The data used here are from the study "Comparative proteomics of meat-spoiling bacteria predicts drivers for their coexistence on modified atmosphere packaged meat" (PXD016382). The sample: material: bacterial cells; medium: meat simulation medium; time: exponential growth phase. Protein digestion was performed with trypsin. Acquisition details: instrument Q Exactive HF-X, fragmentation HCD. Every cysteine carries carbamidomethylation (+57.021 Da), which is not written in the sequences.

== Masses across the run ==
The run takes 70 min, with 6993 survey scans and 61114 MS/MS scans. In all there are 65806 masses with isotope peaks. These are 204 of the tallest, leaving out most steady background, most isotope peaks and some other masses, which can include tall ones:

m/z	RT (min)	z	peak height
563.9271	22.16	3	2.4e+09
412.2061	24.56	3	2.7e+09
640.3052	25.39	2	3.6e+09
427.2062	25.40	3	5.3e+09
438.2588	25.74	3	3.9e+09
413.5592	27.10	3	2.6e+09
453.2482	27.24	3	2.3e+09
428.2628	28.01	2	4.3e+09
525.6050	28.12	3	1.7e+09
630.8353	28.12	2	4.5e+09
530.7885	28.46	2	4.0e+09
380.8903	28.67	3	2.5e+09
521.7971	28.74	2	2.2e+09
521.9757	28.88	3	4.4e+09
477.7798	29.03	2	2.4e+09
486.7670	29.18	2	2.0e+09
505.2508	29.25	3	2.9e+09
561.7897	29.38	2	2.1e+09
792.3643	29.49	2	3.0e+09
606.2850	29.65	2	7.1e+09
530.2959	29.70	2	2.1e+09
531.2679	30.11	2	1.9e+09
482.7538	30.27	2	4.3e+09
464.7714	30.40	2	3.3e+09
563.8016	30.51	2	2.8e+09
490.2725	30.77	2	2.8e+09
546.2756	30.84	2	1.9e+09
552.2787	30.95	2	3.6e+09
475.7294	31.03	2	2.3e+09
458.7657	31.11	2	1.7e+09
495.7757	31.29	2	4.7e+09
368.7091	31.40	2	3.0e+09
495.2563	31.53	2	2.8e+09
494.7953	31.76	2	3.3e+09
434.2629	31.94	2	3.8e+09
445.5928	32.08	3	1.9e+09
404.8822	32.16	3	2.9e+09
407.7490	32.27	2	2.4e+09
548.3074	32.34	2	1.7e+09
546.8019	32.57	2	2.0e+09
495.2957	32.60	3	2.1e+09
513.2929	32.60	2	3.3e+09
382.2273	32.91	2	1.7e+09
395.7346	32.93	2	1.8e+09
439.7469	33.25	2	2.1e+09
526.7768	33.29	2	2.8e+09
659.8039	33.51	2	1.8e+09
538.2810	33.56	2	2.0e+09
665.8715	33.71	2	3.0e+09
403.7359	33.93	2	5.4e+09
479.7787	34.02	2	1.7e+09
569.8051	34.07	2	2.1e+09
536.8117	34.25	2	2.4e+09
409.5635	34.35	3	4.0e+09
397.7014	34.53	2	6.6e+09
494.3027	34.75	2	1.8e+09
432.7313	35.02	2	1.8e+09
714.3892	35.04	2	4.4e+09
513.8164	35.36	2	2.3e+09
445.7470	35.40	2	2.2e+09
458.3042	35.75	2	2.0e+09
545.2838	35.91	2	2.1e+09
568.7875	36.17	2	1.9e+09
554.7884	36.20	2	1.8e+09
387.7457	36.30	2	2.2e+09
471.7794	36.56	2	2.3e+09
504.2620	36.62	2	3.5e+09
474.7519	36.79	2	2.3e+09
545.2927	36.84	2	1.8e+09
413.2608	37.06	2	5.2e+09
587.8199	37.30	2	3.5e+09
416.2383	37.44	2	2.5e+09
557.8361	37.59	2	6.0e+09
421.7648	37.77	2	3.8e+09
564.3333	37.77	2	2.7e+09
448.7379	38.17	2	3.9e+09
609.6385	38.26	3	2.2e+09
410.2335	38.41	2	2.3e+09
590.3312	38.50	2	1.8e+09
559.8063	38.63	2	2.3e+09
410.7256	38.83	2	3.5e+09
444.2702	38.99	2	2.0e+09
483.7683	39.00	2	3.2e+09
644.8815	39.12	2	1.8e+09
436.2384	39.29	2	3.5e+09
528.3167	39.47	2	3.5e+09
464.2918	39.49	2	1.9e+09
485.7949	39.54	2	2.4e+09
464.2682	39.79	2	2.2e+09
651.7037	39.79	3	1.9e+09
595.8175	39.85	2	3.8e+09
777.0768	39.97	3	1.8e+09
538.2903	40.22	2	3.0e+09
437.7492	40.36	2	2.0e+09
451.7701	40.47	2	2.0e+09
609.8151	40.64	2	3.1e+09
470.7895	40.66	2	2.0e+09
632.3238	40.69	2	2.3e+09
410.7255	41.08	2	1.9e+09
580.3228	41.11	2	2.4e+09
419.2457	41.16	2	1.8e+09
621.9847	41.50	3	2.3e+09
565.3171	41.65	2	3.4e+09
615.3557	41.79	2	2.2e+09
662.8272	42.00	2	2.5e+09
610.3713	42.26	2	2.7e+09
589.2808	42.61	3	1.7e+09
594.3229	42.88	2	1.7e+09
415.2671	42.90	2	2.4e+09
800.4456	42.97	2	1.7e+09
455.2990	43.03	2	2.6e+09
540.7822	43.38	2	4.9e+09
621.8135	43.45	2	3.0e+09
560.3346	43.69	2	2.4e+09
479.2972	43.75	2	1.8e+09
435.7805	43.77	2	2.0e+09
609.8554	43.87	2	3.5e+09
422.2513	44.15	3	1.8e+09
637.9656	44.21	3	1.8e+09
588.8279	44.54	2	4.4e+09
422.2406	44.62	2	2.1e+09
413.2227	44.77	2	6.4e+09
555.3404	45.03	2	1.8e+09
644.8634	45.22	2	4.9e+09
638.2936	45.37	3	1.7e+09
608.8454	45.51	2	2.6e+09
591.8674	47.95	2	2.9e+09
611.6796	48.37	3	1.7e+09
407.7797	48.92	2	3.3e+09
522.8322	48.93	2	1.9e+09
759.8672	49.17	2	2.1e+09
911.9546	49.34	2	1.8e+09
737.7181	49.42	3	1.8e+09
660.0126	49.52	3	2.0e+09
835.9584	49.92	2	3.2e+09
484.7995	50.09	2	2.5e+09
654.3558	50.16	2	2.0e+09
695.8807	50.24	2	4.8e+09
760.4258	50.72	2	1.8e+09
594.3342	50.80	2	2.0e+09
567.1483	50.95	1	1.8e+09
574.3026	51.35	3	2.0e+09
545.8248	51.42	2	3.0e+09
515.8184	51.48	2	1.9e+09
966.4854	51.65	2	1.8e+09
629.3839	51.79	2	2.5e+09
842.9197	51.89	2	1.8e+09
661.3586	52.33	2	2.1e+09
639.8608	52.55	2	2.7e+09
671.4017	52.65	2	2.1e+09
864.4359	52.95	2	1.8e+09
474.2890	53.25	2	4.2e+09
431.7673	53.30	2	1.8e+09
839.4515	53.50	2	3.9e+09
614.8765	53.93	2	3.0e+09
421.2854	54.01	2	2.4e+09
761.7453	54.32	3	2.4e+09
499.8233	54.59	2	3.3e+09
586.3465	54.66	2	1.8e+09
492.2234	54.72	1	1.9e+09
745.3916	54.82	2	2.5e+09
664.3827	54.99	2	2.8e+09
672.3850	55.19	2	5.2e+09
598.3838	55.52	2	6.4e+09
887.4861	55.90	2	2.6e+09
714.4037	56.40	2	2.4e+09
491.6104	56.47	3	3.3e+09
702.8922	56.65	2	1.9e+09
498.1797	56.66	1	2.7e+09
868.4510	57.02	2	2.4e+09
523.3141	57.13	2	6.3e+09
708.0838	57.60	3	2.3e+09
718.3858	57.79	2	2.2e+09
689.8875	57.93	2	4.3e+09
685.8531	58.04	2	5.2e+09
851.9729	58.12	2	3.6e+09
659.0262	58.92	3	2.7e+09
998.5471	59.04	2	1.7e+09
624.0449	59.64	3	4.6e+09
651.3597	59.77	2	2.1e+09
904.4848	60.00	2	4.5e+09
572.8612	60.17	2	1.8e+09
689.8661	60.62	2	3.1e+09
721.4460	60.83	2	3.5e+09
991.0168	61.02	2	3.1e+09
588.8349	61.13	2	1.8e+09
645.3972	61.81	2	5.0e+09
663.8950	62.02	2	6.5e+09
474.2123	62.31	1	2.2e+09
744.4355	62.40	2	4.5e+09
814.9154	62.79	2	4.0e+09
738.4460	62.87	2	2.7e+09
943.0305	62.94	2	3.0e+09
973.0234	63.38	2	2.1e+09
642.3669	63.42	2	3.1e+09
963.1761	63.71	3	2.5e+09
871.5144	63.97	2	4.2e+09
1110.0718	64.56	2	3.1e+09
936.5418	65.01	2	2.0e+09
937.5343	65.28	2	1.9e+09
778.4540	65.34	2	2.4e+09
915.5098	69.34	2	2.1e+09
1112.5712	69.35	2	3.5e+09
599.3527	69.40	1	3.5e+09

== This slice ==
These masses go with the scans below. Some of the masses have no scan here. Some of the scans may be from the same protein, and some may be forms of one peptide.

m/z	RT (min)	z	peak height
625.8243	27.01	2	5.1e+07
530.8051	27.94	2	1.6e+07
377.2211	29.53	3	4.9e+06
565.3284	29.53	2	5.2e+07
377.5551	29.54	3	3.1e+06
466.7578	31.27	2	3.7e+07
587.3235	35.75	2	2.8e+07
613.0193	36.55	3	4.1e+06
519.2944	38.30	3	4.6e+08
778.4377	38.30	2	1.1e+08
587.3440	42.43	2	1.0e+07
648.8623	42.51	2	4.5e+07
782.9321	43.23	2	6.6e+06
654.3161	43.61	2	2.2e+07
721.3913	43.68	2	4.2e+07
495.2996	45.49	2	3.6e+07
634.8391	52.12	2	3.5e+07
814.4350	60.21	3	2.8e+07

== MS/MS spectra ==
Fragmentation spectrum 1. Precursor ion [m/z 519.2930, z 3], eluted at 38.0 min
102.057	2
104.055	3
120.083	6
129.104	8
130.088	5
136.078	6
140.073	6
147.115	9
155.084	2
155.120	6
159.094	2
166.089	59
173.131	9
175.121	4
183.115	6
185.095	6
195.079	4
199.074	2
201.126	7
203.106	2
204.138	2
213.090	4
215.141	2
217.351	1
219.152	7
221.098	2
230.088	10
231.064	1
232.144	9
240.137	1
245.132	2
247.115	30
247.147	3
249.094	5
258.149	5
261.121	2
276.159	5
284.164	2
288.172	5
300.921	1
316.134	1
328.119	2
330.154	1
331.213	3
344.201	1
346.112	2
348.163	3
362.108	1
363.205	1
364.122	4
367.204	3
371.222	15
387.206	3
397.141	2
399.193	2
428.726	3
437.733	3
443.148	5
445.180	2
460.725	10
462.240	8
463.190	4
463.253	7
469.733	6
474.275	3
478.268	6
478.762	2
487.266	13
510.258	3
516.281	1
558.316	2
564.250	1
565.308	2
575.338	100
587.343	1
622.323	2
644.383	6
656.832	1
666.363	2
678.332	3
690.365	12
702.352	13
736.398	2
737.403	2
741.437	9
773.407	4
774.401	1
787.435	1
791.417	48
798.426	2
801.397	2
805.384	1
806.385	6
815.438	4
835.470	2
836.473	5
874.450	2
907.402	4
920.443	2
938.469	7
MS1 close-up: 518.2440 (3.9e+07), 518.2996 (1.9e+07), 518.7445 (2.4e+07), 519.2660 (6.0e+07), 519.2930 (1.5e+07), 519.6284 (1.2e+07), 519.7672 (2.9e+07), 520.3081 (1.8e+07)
Candidates, best first:
1) KGTGTAADIPGLAQAGK (highly likely, 90%)
Protein: Peptidoglycan glycosyltransferase (CKN69_10375, A0A7Z8CZ41)
Identified fragments:
  129.10 y1-H2O
  130.09 y1-NH3
  147.12 y1
  204.14 y2
  258.15 y3-NH3
  344.20 b4
  371.22 y8++
  474.28 y5
  516.28 b6
  644.38 y7
  702.35 b8
  741.44 y8
  815.44 b9

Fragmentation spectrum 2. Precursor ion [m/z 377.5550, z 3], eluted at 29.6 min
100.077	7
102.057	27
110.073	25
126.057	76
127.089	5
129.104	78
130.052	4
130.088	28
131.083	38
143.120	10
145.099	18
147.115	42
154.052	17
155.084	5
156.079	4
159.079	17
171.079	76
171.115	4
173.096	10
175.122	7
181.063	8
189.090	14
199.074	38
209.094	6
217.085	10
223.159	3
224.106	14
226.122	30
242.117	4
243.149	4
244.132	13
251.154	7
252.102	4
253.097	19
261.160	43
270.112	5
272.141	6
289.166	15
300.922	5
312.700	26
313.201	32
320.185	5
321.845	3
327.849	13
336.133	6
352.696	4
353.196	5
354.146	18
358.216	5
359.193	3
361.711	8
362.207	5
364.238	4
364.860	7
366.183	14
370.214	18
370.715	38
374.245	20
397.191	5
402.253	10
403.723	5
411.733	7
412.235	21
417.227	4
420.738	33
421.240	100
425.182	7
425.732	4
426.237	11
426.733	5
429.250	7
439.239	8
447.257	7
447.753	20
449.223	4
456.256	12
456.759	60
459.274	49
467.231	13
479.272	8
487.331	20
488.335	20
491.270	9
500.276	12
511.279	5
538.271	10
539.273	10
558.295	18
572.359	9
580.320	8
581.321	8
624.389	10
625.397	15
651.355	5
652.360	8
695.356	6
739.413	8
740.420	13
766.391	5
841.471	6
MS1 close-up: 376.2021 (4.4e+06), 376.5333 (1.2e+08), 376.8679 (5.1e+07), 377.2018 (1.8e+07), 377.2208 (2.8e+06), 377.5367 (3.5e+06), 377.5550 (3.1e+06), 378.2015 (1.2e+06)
Candidates, best first:
1) KQTAELGLNR picked at isotope +1 (highly likely, 95%)
Protein: Peptidoglycan glycosyltransferase (CKN69_10375, A0A7Z8CZ41)
Identified fragments:
  102.06 Imm-E
  175.12 y1
  272.14 y2-NH3
  289.17 y2
  358.22 b3
  402.25 y3
  412.24 b8-H2O++
  421.24 b8++
  429.25 b4
  459.27 y4
  558.30 b5
  572.36 y5
  841.47 b8

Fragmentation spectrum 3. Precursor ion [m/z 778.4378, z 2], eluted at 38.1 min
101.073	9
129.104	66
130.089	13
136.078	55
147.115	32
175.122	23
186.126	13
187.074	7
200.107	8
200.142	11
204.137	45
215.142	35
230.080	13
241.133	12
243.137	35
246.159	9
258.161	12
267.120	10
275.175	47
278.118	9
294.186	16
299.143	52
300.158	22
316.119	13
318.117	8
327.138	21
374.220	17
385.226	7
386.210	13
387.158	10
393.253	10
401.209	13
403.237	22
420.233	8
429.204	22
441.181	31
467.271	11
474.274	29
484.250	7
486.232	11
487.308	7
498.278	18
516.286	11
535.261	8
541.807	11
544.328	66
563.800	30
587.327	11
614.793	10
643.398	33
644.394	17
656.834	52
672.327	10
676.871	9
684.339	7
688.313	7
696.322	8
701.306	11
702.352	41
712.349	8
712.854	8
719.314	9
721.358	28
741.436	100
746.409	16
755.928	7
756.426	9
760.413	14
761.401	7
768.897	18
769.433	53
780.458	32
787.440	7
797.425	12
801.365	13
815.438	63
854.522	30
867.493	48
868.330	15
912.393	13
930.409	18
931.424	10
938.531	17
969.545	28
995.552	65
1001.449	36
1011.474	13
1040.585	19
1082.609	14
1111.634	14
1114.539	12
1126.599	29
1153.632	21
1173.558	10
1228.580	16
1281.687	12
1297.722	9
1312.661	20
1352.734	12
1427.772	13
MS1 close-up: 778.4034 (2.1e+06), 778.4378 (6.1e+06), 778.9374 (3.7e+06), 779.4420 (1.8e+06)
Same neutral mass as scan 1, at another charge and at about the same time. Shared peaks include that scan's b6, b8, b9, y1, y2, y5 and y8.
Candidates, best first:
1) KGTGTAADIPGLAQAGK (almost certain, 99%)
Protein: Peptidoglycan glycosyltransferase (CKN69_10375, A0A7Z8CZ41)
Identified fragments:
  101.07 Imm-Q
  129.10 y1-H2O
  130.09 y1-NH3
  147.12 y1
  186.13 b2
  204.14 y2
  275.18 y3
  300.16 int ADI
  385.23 y4-H2O
  386.21 y4-NH3
  403.24 y4
  467.27 int PGLAQ
  474.27 y5
  498.28 b6-H2O
  516.29 b6
  541.81 b12++
  587.33 b7
  676.87 b15++
  684.34 b8-H2O
  702.35 b8
  741.44 y8
  769.43 precursor-H2O++
  787.44 a9
  797.43 b9-H2O
  815.44 b9
  854.52 y9
  969.55 y10
  1040.59 y11
  1082.61 b12
  1111.63 y12
  1153.63 b13
  1281.69 b14
  1352.73 b15
  1427.77 y16

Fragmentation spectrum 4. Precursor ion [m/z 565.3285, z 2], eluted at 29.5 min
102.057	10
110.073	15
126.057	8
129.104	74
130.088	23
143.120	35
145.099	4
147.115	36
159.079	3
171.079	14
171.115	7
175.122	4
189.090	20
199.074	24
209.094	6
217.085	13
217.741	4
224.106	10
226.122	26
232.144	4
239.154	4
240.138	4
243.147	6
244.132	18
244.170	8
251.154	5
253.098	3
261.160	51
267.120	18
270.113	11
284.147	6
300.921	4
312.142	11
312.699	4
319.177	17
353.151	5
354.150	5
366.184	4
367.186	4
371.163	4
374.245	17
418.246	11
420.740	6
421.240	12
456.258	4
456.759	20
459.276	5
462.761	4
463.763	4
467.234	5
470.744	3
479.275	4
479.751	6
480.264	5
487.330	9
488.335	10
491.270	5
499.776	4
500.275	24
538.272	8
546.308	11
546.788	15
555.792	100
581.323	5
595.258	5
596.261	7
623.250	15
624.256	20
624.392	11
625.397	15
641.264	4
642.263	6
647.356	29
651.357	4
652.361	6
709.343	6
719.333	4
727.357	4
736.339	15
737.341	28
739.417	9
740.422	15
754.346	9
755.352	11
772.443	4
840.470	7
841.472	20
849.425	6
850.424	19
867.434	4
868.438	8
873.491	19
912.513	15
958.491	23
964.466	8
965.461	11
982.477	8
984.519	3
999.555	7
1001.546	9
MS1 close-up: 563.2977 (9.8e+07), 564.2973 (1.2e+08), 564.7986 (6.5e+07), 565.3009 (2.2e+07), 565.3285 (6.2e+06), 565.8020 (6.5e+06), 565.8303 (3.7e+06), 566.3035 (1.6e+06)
Candidates, best first:
1) KQTAELGLNR (highly likely, 90%)
Protein: Peptidoglycan glycosyltransferase (CKN69_10375, A0A7Z8CZ41)
Identified fragments:
  102.06 Imm-E
  175.12 y1
  239.15 b2-H2O
  240.14 b2-NH3
  421.24 b8++
  459.28 y4
  772.44 y7
  841.47 b8
  873.49 y8
  984.52 y9-NH3
  1001.55 y9
Probably mixed in: ESATDHLINK (2+, m/z 564.30): y1 147.12, b2 217.09, y2 261.16, y3 374.25, y4 487.33, y5 624.39, b6 641.26, y6 739.42, b7 754.35, y7 840.47, b8 867.43

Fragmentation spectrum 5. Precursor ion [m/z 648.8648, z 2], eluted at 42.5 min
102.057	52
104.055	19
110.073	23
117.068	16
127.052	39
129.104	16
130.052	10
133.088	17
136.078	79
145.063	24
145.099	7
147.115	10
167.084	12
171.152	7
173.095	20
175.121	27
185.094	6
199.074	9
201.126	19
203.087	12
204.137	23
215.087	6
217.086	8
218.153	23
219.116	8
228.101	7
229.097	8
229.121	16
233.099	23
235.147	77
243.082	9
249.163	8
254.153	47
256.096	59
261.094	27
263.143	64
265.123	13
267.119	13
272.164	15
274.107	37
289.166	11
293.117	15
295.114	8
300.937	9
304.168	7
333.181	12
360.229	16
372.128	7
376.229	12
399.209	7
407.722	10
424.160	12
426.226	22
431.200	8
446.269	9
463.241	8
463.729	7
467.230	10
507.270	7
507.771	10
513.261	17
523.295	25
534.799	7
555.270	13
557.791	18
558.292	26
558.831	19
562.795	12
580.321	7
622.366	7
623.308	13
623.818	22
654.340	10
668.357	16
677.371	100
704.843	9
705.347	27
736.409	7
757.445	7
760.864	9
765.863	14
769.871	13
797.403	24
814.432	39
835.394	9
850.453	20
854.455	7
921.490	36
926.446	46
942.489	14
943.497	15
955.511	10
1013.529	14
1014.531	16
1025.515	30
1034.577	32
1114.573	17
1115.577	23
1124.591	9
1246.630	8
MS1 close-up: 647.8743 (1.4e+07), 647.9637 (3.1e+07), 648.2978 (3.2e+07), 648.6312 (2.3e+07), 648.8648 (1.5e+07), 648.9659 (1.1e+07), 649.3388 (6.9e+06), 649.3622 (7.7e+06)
Candidates, best first:
1) VYLANNVYGVGK (highly likely, 90%)
Protein: Peptidoglycan glycosyltransferase (CKN69_10375, A0A7Z8CZ41)
Identified fragments:
  129.10 y1-H2O
  136.08 Imm-Y
  147.12 y1
  204.14 y2
  235.15 a2
  263.14 b2
  360.23 y4
  376.23 b3
  523.30 y5
  622.37 y6
  736.41 y7
  850.45 y8
  921.49 y9
  1034.58 y10
Probably mixed in: ATVVEELEHGGR (2+, m/z 648.84): b2 173.10, y1 175.12, b3 272.16, y3 289.17, y4 426.23, y5 555.27, y6 668.36, y7 797.40, y8 926.45, y9 1025.52, y10 1124.59

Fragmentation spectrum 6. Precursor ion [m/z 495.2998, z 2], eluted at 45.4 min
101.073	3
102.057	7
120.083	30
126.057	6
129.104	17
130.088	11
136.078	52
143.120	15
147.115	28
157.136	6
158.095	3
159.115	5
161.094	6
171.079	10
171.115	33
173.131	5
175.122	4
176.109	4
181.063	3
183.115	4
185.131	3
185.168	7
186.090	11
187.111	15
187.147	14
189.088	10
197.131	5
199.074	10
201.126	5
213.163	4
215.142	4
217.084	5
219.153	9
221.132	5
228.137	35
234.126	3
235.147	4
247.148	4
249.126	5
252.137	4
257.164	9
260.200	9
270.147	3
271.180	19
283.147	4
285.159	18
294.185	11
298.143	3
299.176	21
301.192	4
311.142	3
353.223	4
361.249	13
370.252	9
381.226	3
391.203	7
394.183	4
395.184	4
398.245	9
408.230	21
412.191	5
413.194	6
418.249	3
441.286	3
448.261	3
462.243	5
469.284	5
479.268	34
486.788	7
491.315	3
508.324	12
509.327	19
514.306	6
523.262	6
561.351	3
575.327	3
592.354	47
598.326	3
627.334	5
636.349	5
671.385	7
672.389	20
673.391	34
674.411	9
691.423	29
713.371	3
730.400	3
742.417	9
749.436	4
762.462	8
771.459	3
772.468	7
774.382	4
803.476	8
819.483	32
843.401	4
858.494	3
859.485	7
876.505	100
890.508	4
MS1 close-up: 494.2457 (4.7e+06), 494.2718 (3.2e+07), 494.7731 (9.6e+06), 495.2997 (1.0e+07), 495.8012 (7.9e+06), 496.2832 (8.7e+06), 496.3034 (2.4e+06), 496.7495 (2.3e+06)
Candidates, best first:
1) IGGAVLANFK (almost certain, 99%)
Protein: Peptidoglycan glycosyltransferase (CKN69_10375, A0A7Z8CZ41)
Identified fragments:
  120.08 Imm-F
  129.10 y1-H2O
  130.09 y1-NH3
  143.12 a2
  147.12 y1
  157.14 int LA-CO
  158.10 int AN-CO
  171.12 b2
  185.13 int LA
  185.17 int VL-CO
  186.09 int AN
  213.16 int VL
  228.14 b3
  271.18 a4
  285.16 int GGAV
  294.19 y2
  299.18 b4
  370.25 a5
  391.20 y3-NH3
  398.25 b5
  408.23 y3
  462.24 y4-NH3
  479.27 y4
  486.79 precursor-NH3++
  575.33 y5-NH3
  592.35 y5
  691.42 y6
  762.46 y7
  819.48 y8
  859.49 y9-NH3
  876.51 y9
Probably mixed in: TSELLFGPK (2+, m/z 496.28): b2 189.09, y3 301.19, y4 448.26, y5 561.35, y7 803.48, y8 890.51

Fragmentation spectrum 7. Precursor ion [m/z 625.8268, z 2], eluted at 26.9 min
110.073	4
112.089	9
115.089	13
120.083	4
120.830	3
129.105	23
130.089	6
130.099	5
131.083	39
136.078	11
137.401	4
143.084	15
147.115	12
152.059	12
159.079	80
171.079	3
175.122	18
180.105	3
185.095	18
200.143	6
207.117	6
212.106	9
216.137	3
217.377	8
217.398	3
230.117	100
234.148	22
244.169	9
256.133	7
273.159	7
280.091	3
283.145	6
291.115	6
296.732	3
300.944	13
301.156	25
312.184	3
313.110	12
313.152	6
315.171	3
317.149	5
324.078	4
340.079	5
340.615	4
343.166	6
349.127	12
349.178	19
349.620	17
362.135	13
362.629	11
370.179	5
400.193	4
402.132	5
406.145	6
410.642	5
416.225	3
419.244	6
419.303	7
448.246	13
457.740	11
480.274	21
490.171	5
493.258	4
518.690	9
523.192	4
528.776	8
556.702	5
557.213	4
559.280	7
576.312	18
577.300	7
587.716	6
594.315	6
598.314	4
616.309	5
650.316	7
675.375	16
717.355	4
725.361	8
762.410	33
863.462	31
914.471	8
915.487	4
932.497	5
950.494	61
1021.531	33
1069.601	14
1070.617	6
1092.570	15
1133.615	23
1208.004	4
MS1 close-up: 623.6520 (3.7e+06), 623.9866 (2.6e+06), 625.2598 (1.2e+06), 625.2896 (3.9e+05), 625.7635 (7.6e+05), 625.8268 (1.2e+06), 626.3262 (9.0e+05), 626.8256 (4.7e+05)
Candidates, best first:
1) SAAASTSVQVDSK (almost certain, 99%)
Protein: Peptidoglycan glycosyltransferase (CKN69_10375, A0A7Z8CZ41)
Identified fragments:
  115.09 int AA-CO
  129.11 y1-H2O
  130.09 y1-NH3
  131.08 a2
  143.08 int AA
  147.12 y1
  159.08 b2
  212.11 b3-H2O
  216.14 y2-H2O
  230.12 b3
  234.15 y2
  273.16 a4
  283.15 b4-H2O
  301.16 b4
  315.17 int SVQ
  343.17 int QVD
  349.18 y3
  370.18 b5-H2O
  448.25 y4
  559.28 y5-NH3
  576.31 y5
  675.38 y6
  762.41 y7
  863.46 y8
  950.49 y9
  1021.53 y10
  1092.57 y11

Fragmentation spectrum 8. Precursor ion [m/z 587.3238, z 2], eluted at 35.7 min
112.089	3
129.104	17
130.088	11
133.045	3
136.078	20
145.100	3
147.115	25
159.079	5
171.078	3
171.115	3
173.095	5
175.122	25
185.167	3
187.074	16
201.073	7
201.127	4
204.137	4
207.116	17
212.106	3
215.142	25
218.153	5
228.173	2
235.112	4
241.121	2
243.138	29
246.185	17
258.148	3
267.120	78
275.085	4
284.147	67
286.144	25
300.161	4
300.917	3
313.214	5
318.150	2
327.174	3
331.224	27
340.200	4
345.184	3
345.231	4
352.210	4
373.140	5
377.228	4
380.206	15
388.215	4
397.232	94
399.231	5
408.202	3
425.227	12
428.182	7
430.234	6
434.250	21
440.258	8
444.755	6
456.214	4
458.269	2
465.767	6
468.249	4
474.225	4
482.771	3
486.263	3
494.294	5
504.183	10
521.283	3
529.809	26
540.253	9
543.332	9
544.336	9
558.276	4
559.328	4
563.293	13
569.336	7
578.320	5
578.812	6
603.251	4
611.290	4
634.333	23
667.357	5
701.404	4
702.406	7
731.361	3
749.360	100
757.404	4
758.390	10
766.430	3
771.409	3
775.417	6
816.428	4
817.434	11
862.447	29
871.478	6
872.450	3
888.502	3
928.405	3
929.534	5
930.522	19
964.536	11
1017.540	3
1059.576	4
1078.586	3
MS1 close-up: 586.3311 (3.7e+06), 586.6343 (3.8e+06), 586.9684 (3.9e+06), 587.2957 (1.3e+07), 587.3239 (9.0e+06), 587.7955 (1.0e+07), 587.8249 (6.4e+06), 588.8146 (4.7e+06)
Candidates, best first:
1) DAVISIEDRR (almost certain, 99%)
Protein: Peptidoglycan glycosyltransferase (CKN69_10375, A0A7Z8CZ41)
Identified fragments:
  112.09 Imm-R-NH3
  159.08 a2
  175.12 y1
  187.07 b2
  258.15 a3
  286.14 b3
  313.21 y2-H2O
  331.22 y2
  388.22 y6++
  399.23 b4
  444.76 y7++
  458.27 a5
  468.25 b5-H2O
  486.26 b5
  494.29 y8++
  529.81 y9++
  558.28 y4-NH3
  578.32 precursor-H2O++
  578.81 precursor-NH3++
  757.40 y6-H2O
  758.39 y6-NH3
  775.42 y6
  871.48 y7-NH3
  888.50 y7

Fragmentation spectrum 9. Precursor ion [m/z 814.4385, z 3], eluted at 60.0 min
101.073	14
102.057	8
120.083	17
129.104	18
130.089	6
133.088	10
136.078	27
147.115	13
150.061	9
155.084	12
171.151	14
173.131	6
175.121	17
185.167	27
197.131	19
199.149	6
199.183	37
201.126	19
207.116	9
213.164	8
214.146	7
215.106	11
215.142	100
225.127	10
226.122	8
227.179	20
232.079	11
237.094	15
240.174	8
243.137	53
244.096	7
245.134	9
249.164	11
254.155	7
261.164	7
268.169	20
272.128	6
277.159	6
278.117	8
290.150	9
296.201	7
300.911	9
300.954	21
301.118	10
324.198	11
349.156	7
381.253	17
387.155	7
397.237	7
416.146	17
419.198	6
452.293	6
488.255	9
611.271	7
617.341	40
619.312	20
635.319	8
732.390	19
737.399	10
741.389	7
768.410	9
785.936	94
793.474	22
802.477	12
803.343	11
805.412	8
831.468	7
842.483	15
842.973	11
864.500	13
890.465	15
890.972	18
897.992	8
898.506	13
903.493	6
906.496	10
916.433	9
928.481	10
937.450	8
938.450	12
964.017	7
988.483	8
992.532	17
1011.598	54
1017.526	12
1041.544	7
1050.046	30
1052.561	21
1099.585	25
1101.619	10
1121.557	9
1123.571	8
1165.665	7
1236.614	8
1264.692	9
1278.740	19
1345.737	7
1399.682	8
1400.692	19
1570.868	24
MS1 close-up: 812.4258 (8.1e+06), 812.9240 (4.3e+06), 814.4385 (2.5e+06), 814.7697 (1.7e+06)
Candidates, best first:
1) EIVDGDQIPQSLKDAVISIEDR picked at isotope +1 (almost certain, 99%)
Protein: Peptidoglycan glycosyltransferase (CKN69_10375, A0A7Z8CZ41)
Identified fragments:
  101.07 Imm-Q
  102.06 a1
  175.12 y1
  215.14 a2
  225.13 b2-H2O
  243.14 b2
  272.13 int VDG
  290.15 y2
  301.12 int GDQ
  324.20 b3-H2O
  387.16 int VDGD
  416.15 int DGDQ
  419.20 y3
  611.27 b6-H2O
  619.31 y5
  732.39 y6
  737.40 y13++
  785.94 y14++
  805.41 b15++
  831.47 y7
  842.48 y15++
  897.99 y16-NH3++
  906.50 y16++
  964.02 y17++
  992.53 y18++
  1017.53 y9
  1041.54 y19-NH3++
  1050.05 y19++
  1099.59 y20++
  1345.74 y12
  1570.87 y14

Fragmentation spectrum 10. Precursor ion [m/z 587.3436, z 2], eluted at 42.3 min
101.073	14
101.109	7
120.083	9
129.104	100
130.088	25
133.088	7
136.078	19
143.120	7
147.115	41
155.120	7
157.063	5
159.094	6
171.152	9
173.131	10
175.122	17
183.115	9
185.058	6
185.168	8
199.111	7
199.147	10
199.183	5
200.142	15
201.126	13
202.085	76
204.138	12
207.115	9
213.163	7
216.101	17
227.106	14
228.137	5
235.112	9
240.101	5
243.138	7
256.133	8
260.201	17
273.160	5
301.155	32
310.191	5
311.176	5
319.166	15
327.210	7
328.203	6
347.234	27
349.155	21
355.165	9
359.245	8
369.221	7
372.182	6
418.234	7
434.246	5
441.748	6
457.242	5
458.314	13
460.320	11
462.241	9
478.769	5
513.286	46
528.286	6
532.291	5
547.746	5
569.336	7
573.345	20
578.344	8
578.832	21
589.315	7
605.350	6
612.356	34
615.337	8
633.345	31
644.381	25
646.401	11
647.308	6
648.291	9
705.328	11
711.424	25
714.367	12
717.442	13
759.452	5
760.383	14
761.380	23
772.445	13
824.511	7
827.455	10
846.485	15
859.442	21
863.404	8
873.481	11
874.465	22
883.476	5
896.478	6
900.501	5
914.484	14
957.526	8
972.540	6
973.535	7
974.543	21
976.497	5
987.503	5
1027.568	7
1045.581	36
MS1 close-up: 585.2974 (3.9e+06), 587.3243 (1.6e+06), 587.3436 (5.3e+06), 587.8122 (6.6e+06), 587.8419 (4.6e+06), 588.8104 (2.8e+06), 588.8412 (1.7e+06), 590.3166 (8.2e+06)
Candidates, best first:
1) KAQEAWLSLK (almost certain, 99%)
Protein: Peptidoglycan glycosyltransferase (CKN69_10375, A0A7Z8CZ41)
Identified fragments:
  101.07 Imm-Q
  101.11 a1
  129.10 y1-H2O
  130.09 y1-NH3
  147.12 y1
  159.09 Imm-W
  183.12 b2-NH3
  200.14 b2
  256.13 b5-NH3++
  260.20 y2
  310.19 b3-H2O
  311.18 b3-NH3
  328.20 b3
  347.23 y3
  457.24 b4
  460.32 y4
  478.77 y8-H2O++
  528.29 b5
  578.34 precursor-H2O++
  578.83 precursor-NH3++
  646.40 y5
  714.37 b6
  717.44 y6
  827.46 b7
  846.49 y7
  896.48 b8-H2O
  914.48 b8
  957.53 y8-NH3
  974.54 y8
  1027.57 b9
  1045.58 y9

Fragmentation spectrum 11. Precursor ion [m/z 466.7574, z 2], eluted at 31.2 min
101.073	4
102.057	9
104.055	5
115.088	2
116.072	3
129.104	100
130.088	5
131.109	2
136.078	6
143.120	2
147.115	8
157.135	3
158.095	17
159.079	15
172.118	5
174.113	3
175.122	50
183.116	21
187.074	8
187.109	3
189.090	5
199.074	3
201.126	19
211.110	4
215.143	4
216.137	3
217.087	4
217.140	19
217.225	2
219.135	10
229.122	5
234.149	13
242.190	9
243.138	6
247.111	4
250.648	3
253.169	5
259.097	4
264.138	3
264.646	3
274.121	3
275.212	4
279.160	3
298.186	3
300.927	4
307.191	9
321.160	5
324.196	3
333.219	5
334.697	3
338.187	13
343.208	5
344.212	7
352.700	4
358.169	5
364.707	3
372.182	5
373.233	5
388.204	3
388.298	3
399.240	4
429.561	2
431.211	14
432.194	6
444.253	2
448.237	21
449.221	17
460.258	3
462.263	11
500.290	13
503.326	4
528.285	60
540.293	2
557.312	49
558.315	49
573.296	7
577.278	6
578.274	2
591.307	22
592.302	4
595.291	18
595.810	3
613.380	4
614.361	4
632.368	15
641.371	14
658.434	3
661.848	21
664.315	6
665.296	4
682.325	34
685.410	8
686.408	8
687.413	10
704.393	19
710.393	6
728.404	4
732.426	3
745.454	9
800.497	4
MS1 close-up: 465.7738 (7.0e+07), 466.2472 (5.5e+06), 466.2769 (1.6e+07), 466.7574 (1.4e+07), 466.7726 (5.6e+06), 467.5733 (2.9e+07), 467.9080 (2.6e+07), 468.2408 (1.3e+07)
Candidates, best first:
1) EVIEEVSK (highly likely, 90%)
Protein: Peptidoglycan glycosyltransferase (CKN69_10375, A0A7Z8CZ41)
Identified fragments:
  102.06 a1
  129.10 y1-H2O
  130.09 y1-NH3
  147.12 y1
  201.13 a2
  211.11 b2-H2O
  216.14 y2-H2O
  229.12 b2
  234.15 y2
  324.20 b3-H2O
  333.22 y3
  352.70 y6++
  444.25 y4-H2O
  462.26 y4
  573.30 y5-H2O
  591.31 y5
  704.39 y6
Probably mixed in: DAIEDLKK (2+, m/z 466.27): b2 187.07, y2 275.21, y3 388.30, y4 503.33, y5 632.37, y6 745.45

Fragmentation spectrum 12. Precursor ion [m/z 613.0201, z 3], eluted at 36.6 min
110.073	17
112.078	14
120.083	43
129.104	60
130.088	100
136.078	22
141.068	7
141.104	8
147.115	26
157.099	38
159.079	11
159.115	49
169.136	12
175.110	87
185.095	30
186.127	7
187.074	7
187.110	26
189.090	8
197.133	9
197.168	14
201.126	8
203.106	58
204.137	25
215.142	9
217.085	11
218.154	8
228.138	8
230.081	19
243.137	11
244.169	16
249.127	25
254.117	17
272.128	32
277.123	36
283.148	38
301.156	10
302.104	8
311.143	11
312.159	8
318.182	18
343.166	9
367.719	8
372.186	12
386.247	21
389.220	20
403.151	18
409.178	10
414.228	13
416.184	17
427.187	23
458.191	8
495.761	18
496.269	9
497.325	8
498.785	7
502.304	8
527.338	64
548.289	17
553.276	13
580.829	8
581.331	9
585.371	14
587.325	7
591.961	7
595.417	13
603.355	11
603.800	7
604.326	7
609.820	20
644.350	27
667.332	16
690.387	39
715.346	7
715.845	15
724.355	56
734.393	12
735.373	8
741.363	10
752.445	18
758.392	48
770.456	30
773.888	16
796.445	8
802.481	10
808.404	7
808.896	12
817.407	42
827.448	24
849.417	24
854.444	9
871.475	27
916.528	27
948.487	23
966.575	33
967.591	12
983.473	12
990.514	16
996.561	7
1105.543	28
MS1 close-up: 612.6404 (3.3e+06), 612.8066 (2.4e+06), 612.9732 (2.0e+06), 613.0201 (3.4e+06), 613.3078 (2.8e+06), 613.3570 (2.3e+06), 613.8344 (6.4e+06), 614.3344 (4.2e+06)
Candidates, best first:
1) KPATVVSSPVLNGSNPAAK (highly likely, 90%)
Protein: Peptidoglycan glycosyltransferase (CKN69_10375, A0A7Z8CZ41)
Identified fragments:
  129.10 y1-H2O
  130.09 y1-NH3
  147.12 y1
  201.13 y2-NH3
  218.15 y2
  386.25 y4
  587.33 y6
  644.35 y7
  741.36 y8-NH3
  752.45 b8-H2O
  758.39 y8
  770.46 b8
  854.44 y9-NH3
  871.48 y9
  966.58 b10

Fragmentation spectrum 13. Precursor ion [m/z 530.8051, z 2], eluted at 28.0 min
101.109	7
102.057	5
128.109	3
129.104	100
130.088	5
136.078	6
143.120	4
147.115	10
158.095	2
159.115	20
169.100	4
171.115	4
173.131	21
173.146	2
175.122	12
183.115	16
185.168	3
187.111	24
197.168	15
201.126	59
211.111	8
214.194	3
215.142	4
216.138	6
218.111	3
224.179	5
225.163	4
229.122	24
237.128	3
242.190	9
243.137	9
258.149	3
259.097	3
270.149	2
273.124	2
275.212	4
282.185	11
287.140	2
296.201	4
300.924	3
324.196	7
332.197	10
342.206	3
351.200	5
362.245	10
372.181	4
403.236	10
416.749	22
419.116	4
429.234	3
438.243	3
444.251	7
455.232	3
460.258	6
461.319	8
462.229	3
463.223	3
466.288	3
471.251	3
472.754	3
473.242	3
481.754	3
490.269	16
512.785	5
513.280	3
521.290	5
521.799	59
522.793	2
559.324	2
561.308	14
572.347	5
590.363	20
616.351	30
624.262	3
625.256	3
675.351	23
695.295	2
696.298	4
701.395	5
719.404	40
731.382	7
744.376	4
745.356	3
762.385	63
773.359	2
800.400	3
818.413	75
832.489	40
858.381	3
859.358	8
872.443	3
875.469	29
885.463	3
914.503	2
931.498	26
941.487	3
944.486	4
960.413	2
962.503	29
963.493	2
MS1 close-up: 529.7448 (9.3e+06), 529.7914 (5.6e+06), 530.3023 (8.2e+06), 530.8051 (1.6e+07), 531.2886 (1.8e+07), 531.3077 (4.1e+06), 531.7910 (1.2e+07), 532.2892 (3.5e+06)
Relative to scan 11, this peptide measures about 128.10 Da heavier. Shared peaks include that scan's b2 and y1. Shifted by that mass: that scan's y2 to 362.25 (y3 here), y3 to 461.32 (y4 here), y4 to 590.36 (y5 here), y5 to 719.40 (y6 here), y6 to 832.49 (y7 here).
Candidates, best first:
1) EVIEEVSKK (highly likely, 95%)
Protein: Peptidoglycan glycosyltransferase (CKN69_10375, A0A7Z8CZ41)
Identified fragments:
  101.11 Imm-K
  102.06 a1
  129.10 y1-H2O
  130.09 y1-NH3
  147.12 y1
  201.13 a2
  211.11 b2-H2O
  229.12 b2
  275.21 y2
  324.20 b3-H2O
  342.21 b3
  351.20 y6-H2O++
  362.25 y3
  372.18 int IEE
  416.75 y7++
  444.25 int EVSK
  461.32 y4
  466.29 y8++
  471.25 b4
  521.80 precursor-H2O++
  572.35 y5-H2O
  590.36 y5
  701.40 y6-H2O
  719.40 y6
  832.49 y7
  914.50 b8

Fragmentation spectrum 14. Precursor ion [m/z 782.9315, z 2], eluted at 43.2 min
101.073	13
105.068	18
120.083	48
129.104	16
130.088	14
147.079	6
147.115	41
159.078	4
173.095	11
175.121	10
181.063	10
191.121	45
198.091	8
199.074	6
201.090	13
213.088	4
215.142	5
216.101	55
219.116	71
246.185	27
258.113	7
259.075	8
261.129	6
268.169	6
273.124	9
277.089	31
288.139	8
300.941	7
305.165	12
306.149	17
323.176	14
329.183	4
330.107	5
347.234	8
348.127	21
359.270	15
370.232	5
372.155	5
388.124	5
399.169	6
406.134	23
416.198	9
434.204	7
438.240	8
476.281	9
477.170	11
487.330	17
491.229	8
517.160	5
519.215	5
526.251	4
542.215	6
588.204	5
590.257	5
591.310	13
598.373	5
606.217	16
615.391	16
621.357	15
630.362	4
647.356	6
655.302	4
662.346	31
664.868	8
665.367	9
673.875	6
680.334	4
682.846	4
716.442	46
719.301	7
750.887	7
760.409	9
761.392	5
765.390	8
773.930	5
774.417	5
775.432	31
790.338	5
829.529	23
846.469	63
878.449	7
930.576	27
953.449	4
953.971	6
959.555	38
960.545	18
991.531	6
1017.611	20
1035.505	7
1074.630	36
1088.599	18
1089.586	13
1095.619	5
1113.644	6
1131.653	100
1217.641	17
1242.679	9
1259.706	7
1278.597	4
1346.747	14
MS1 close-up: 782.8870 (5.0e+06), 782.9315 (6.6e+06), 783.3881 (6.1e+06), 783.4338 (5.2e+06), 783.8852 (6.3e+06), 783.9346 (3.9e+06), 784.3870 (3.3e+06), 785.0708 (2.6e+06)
Candidates, best first:
1) FASQGGSTLTQQLVK (almost certain, 99%)
Protein: Peptidoglycan glycosyltransferase (CKN69_10375, A0A7Z8CZ41)
Identified fragments:
  101.07 Imm-Q
  120.08 Imm-F
  129.10 y1-H2O
  130.09 y1-NH3
  147.12 y1
  159.08 int AS
  191.12 a2
  198.09 int SQ-H2O
  215.14 int TL
  216.10 int SQ
  219.12 b2
  246.19 y2
  273.12 int SQG
  288.14 b3-H2O
  306.15 b3
  359.27 y3
  416.20 b4-H2O
  487.33 y4
  491.23 b5
  615.39 y5
  621.36 y12-H2O++
  630.36 y12++
  664.87 y13-H2O++
  665.37 y13-NH3++
  673.88 y13++
  716.44 y6
  773.93 precursor-H2O++
  774.42 precursor-NH3++
  829.53 y7
  930.58 y8
  1017.61 y9
  1074.63 y10
  1113.64 y11-H2O
  1131.65 y11
  1242.68 y12-NH3
  1259.71 y12
  1346.75 y13

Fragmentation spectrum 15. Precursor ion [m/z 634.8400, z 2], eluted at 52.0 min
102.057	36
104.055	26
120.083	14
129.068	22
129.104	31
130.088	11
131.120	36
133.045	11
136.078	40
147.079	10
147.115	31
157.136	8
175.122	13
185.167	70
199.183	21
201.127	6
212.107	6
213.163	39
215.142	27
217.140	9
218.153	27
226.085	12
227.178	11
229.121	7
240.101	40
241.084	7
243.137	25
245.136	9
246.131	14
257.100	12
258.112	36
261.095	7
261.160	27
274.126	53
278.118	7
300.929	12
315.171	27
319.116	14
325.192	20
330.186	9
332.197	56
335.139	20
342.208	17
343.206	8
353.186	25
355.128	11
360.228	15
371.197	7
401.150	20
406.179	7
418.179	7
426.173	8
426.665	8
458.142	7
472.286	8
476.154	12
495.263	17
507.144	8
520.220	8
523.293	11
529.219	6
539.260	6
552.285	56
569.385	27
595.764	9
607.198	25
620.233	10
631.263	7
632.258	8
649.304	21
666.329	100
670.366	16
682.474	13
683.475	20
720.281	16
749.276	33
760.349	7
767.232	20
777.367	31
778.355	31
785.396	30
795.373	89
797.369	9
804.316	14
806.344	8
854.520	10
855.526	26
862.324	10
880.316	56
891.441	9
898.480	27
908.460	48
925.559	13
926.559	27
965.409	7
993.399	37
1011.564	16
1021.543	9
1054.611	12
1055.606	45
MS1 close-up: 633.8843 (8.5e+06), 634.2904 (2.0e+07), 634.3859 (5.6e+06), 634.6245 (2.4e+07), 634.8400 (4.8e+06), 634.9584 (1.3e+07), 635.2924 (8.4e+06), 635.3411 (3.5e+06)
Candidates, best first:
1) EQILDFYVNK (almost certain, 99%)
Protein: Peptidoglycan glycosyltransferase (CKN69_10375, A0A7Z8CZ41)
Identified fragments:
  102.06 a1
  120.08 Imm-F
  129.10 y1-H2O
  130.09 y1-NH3
  136.08 Imm-Y
  147.12 y1
  240.10 b2-H2O
  241.08 b2-NH3
  258.11 b2
  261.16 y2
  343.21 a3
  353.19 b3-H2O
  360.23 y3
  371.20 b3
  523.29 y4
  670.37 y5
  785.40 y6
  891.44 b7-H2O
  898.48 y7
  1011.56 y8
Probably mixed in: LVEAGDLPIIAR (2+, m/z 633.89): y1 175.12, b2 213.16, b3 342.21, y5 569.39, y6 682.47, y8 854.52, y9 925.56, y10 1054.61

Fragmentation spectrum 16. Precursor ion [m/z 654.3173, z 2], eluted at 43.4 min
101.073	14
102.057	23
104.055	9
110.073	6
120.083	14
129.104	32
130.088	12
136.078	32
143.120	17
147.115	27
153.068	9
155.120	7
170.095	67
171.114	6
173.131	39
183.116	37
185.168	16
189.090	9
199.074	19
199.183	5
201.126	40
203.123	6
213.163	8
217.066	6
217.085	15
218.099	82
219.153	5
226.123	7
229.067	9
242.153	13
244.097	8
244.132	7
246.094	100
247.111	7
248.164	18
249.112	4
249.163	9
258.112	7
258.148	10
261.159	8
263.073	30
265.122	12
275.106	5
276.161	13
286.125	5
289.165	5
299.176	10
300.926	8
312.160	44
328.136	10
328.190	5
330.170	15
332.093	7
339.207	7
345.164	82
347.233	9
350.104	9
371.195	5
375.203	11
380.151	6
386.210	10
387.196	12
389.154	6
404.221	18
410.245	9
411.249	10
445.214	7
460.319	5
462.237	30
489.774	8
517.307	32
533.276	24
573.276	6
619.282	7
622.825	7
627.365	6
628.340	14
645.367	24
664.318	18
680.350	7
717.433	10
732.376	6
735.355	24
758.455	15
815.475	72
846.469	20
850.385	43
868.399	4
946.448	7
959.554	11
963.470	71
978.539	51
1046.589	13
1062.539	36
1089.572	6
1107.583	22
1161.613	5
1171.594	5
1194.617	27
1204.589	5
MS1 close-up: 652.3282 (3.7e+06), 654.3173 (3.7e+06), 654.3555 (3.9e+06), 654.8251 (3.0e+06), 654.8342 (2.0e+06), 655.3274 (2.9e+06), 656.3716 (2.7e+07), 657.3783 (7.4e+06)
Candidates, best first:
1) NMVLDAMASNNK (almost certain, 99%)
Protein: Peptidoglycan glycosyltransferase (CKN69_10375, A0A7Z8CZ41)
Identified fragments:
  104.06 Imm-M
  129.10 y1-H2O
  130.09 y1-NH3
  147.12 y1
  218.10 a2
  229.07 b2-NH3
  244.13 y2-NH3
  246.09 b2
  261.16 y2
  328.14 b3-NH3
  328.19 int VLD
  345.16 b3
  375.20 y3
  389.15 int DAMA
  445.21 y4-NH3
  462.24 y4
  533.28 y5
  573.28 b5
  664.32 y6
  735.36 y7
  850.39 y8
  946.45 y9-NH3
  963.47 y9
  1062.54 y10
Probably mixed in: LSEYGLQLQEK (2+, m/z 654.35): b2 201.13, y2 276.16, b3 330.17, y3 404.22, y4 517.31, y5 645.37, y6 758.46, y7 815.48, y8 978.54, y9 1107.58, y10 1194.62

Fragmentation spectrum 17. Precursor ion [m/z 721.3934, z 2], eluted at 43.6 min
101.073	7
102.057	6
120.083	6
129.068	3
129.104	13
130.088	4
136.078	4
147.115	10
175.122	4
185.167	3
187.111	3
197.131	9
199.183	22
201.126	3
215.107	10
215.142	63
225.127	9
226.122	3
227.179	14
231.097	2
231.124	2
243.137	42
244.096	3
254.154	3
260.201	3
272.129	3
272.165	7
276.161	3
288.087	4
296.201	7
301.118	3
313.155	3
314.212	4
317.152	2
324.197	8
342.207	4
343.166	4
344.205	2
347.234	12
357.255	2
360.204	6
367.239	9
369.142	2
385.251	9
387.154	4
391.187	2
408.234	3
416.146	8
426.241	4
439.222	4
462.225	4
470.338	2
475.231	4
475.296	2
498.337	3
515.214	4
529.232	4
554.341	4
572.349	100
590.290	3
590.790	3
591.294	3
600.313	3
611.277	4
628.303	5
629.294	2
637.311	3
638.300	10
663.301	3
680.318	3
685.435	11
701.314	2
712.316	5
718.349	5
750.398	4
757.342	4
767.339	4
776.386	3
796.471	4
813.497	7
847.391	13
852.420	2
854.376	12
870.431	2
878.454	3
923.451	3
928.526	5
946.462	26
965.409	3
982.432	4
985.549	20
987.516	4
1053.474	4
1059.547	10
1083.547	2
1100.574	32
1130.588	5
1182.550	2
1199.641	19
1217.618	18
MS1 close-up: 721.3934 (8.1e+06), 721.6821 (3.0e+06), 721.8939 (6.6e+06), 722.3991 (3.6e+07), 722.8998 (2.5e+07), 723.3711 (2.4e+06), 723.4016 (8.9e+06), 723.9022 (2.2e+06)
Candidates, best first:
1) EIVDGDQIPQSLK (almost certain, 99%)
Protein: Peptidoglycan glycosyltransferase (CKN69_10375, A0A7Z8CZ41)
Identified fragments:
  101.07 Imm-Q
  102.06 a1
  129.10 y1-H2O
  130.09 y1-NH3
  147.12 y1
  187.11 int VD-CO
  201.13 int SL
  215.11 int VD
  215.14 a2
  225.13 b2-H2O
  226.12 int PQ
  243.14 b2
  244.10 int DQ
  260.20 y2
  272.13 int VDG
  288.09 int DGD
  301.12 int GDQ
  313.16 int PQS
  314.21 a3
  324.20 b3-H2O
  342.21 b3
  347.23 y3
  387.15 int VDGD
  416.15 int DGDQ
  426.24 int IPQS
  439.22 b4-H2O
  475.30 y4
  554.34 y5-H2O
  572.35 y5
  611.28 b6-H2O
  629.29 b6
  685.44 y6
  757.34 b7
  796.47 y7-NH3
  813.50 y7
  852.42 b8-H2O
  870.43 b8
  928.53 y8
  985.55 y9
  1083.55 y10-NH3
  1100.57 y10
  1199.64 y11

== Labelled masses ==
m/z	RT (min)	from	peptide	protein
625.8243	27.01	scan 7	SAAASTSVQVDSK	Peptidoglycan glycosyltransferase (A0A7Z8CZ41)
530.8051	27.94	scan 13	EVIEEVSKK	Peptidoglycan glycosyltransferase (A0A7Z8CZ41)
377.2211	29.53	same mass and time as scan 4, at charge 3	KQTAELGLNR	Peptidoglycan glycosyltransferase (A0A7Z8CZ41)
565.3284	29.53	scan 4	KQTAELGLNR	Peptidoglycan glycosyltransferase (A0A7Z8CZ41)
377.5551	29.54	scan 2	KQTAELGLNR picked at isotope +1	Peptidoglycan glycosyltransferase (A0A7Z8CZ41)
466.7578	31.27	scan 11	EVIEEVSK	Peptidoglycan glycosyltransferase (A0A7Z8CZ41)
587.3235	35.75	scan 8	DAVISIEDRR	Peptidoglycan glycosyltransferase (A0A7Z8CZ41)
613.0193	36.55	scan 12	KPATVVSSPVLNGSNPAAK	Peptidoglycan glycosyltransferase (A0A7Z8CZ41)
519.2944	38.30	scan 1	KGTGTAADIPGLAQAGK	Peptidoglycan glycosyltransferase (A0A7Z8CZ41)
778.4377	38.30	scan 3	KGTGTAADIPGLAQAGK	Peptidoglycan glycosyltransferase (A0A7Z8CZ41)
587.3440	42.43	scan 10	KAQEAWLSLK	Peptidoglycan glycosyltransferase (A0A7Z8CZ41)
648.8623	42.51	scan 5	VYLANNVYGVGK	Peptidoglycan glycosyltransferase (A0A7Z8CZ41)
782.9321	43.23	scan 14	FASQGGSTLTQQLVK	Peptidoglycan glycosyltransferase (A0A7Z8CZ41)
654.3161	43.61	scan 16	NMVLDAMASNNK	Peptidoglycan glycosyltransferase (A0A7Z8CZ41)
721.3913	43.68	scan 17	EIVDGDQIPQSLK	Peptidoglycan glycosyltransferase (A0A7Z8CZ41)
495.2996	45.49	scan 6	IGGAVLANFK	Peptidoglycan glycosyltransferase (A0A7Z8CZ41)
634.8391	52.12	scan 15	EQILDFYVNK	Peptidoglycan glycosyltransferase (A0A7Z8CZ41)
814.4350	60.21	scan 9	EIVDGDQIPQSLKDAVISIEDR picked at isotope +1	Peptidoglycan glycosyltransferase (A0A7Z8CZ41)

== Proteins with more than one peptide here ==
- Scans 1, 2, 3, 4, 5, 6, 7, 8, 9, 10, 11, 12, 13, 14, 15, 16 and 17: 15 peptides of Peptidoglycan glycosyltransferase (CKN69_10375, A0A7Z8CZ41). These scans cover residues 87-109, 121-130, 133-147, 163-172, 180-201, 246-257, 294-302, 365-374, 551-567, 646-664 and 773-785 of its 865 residues.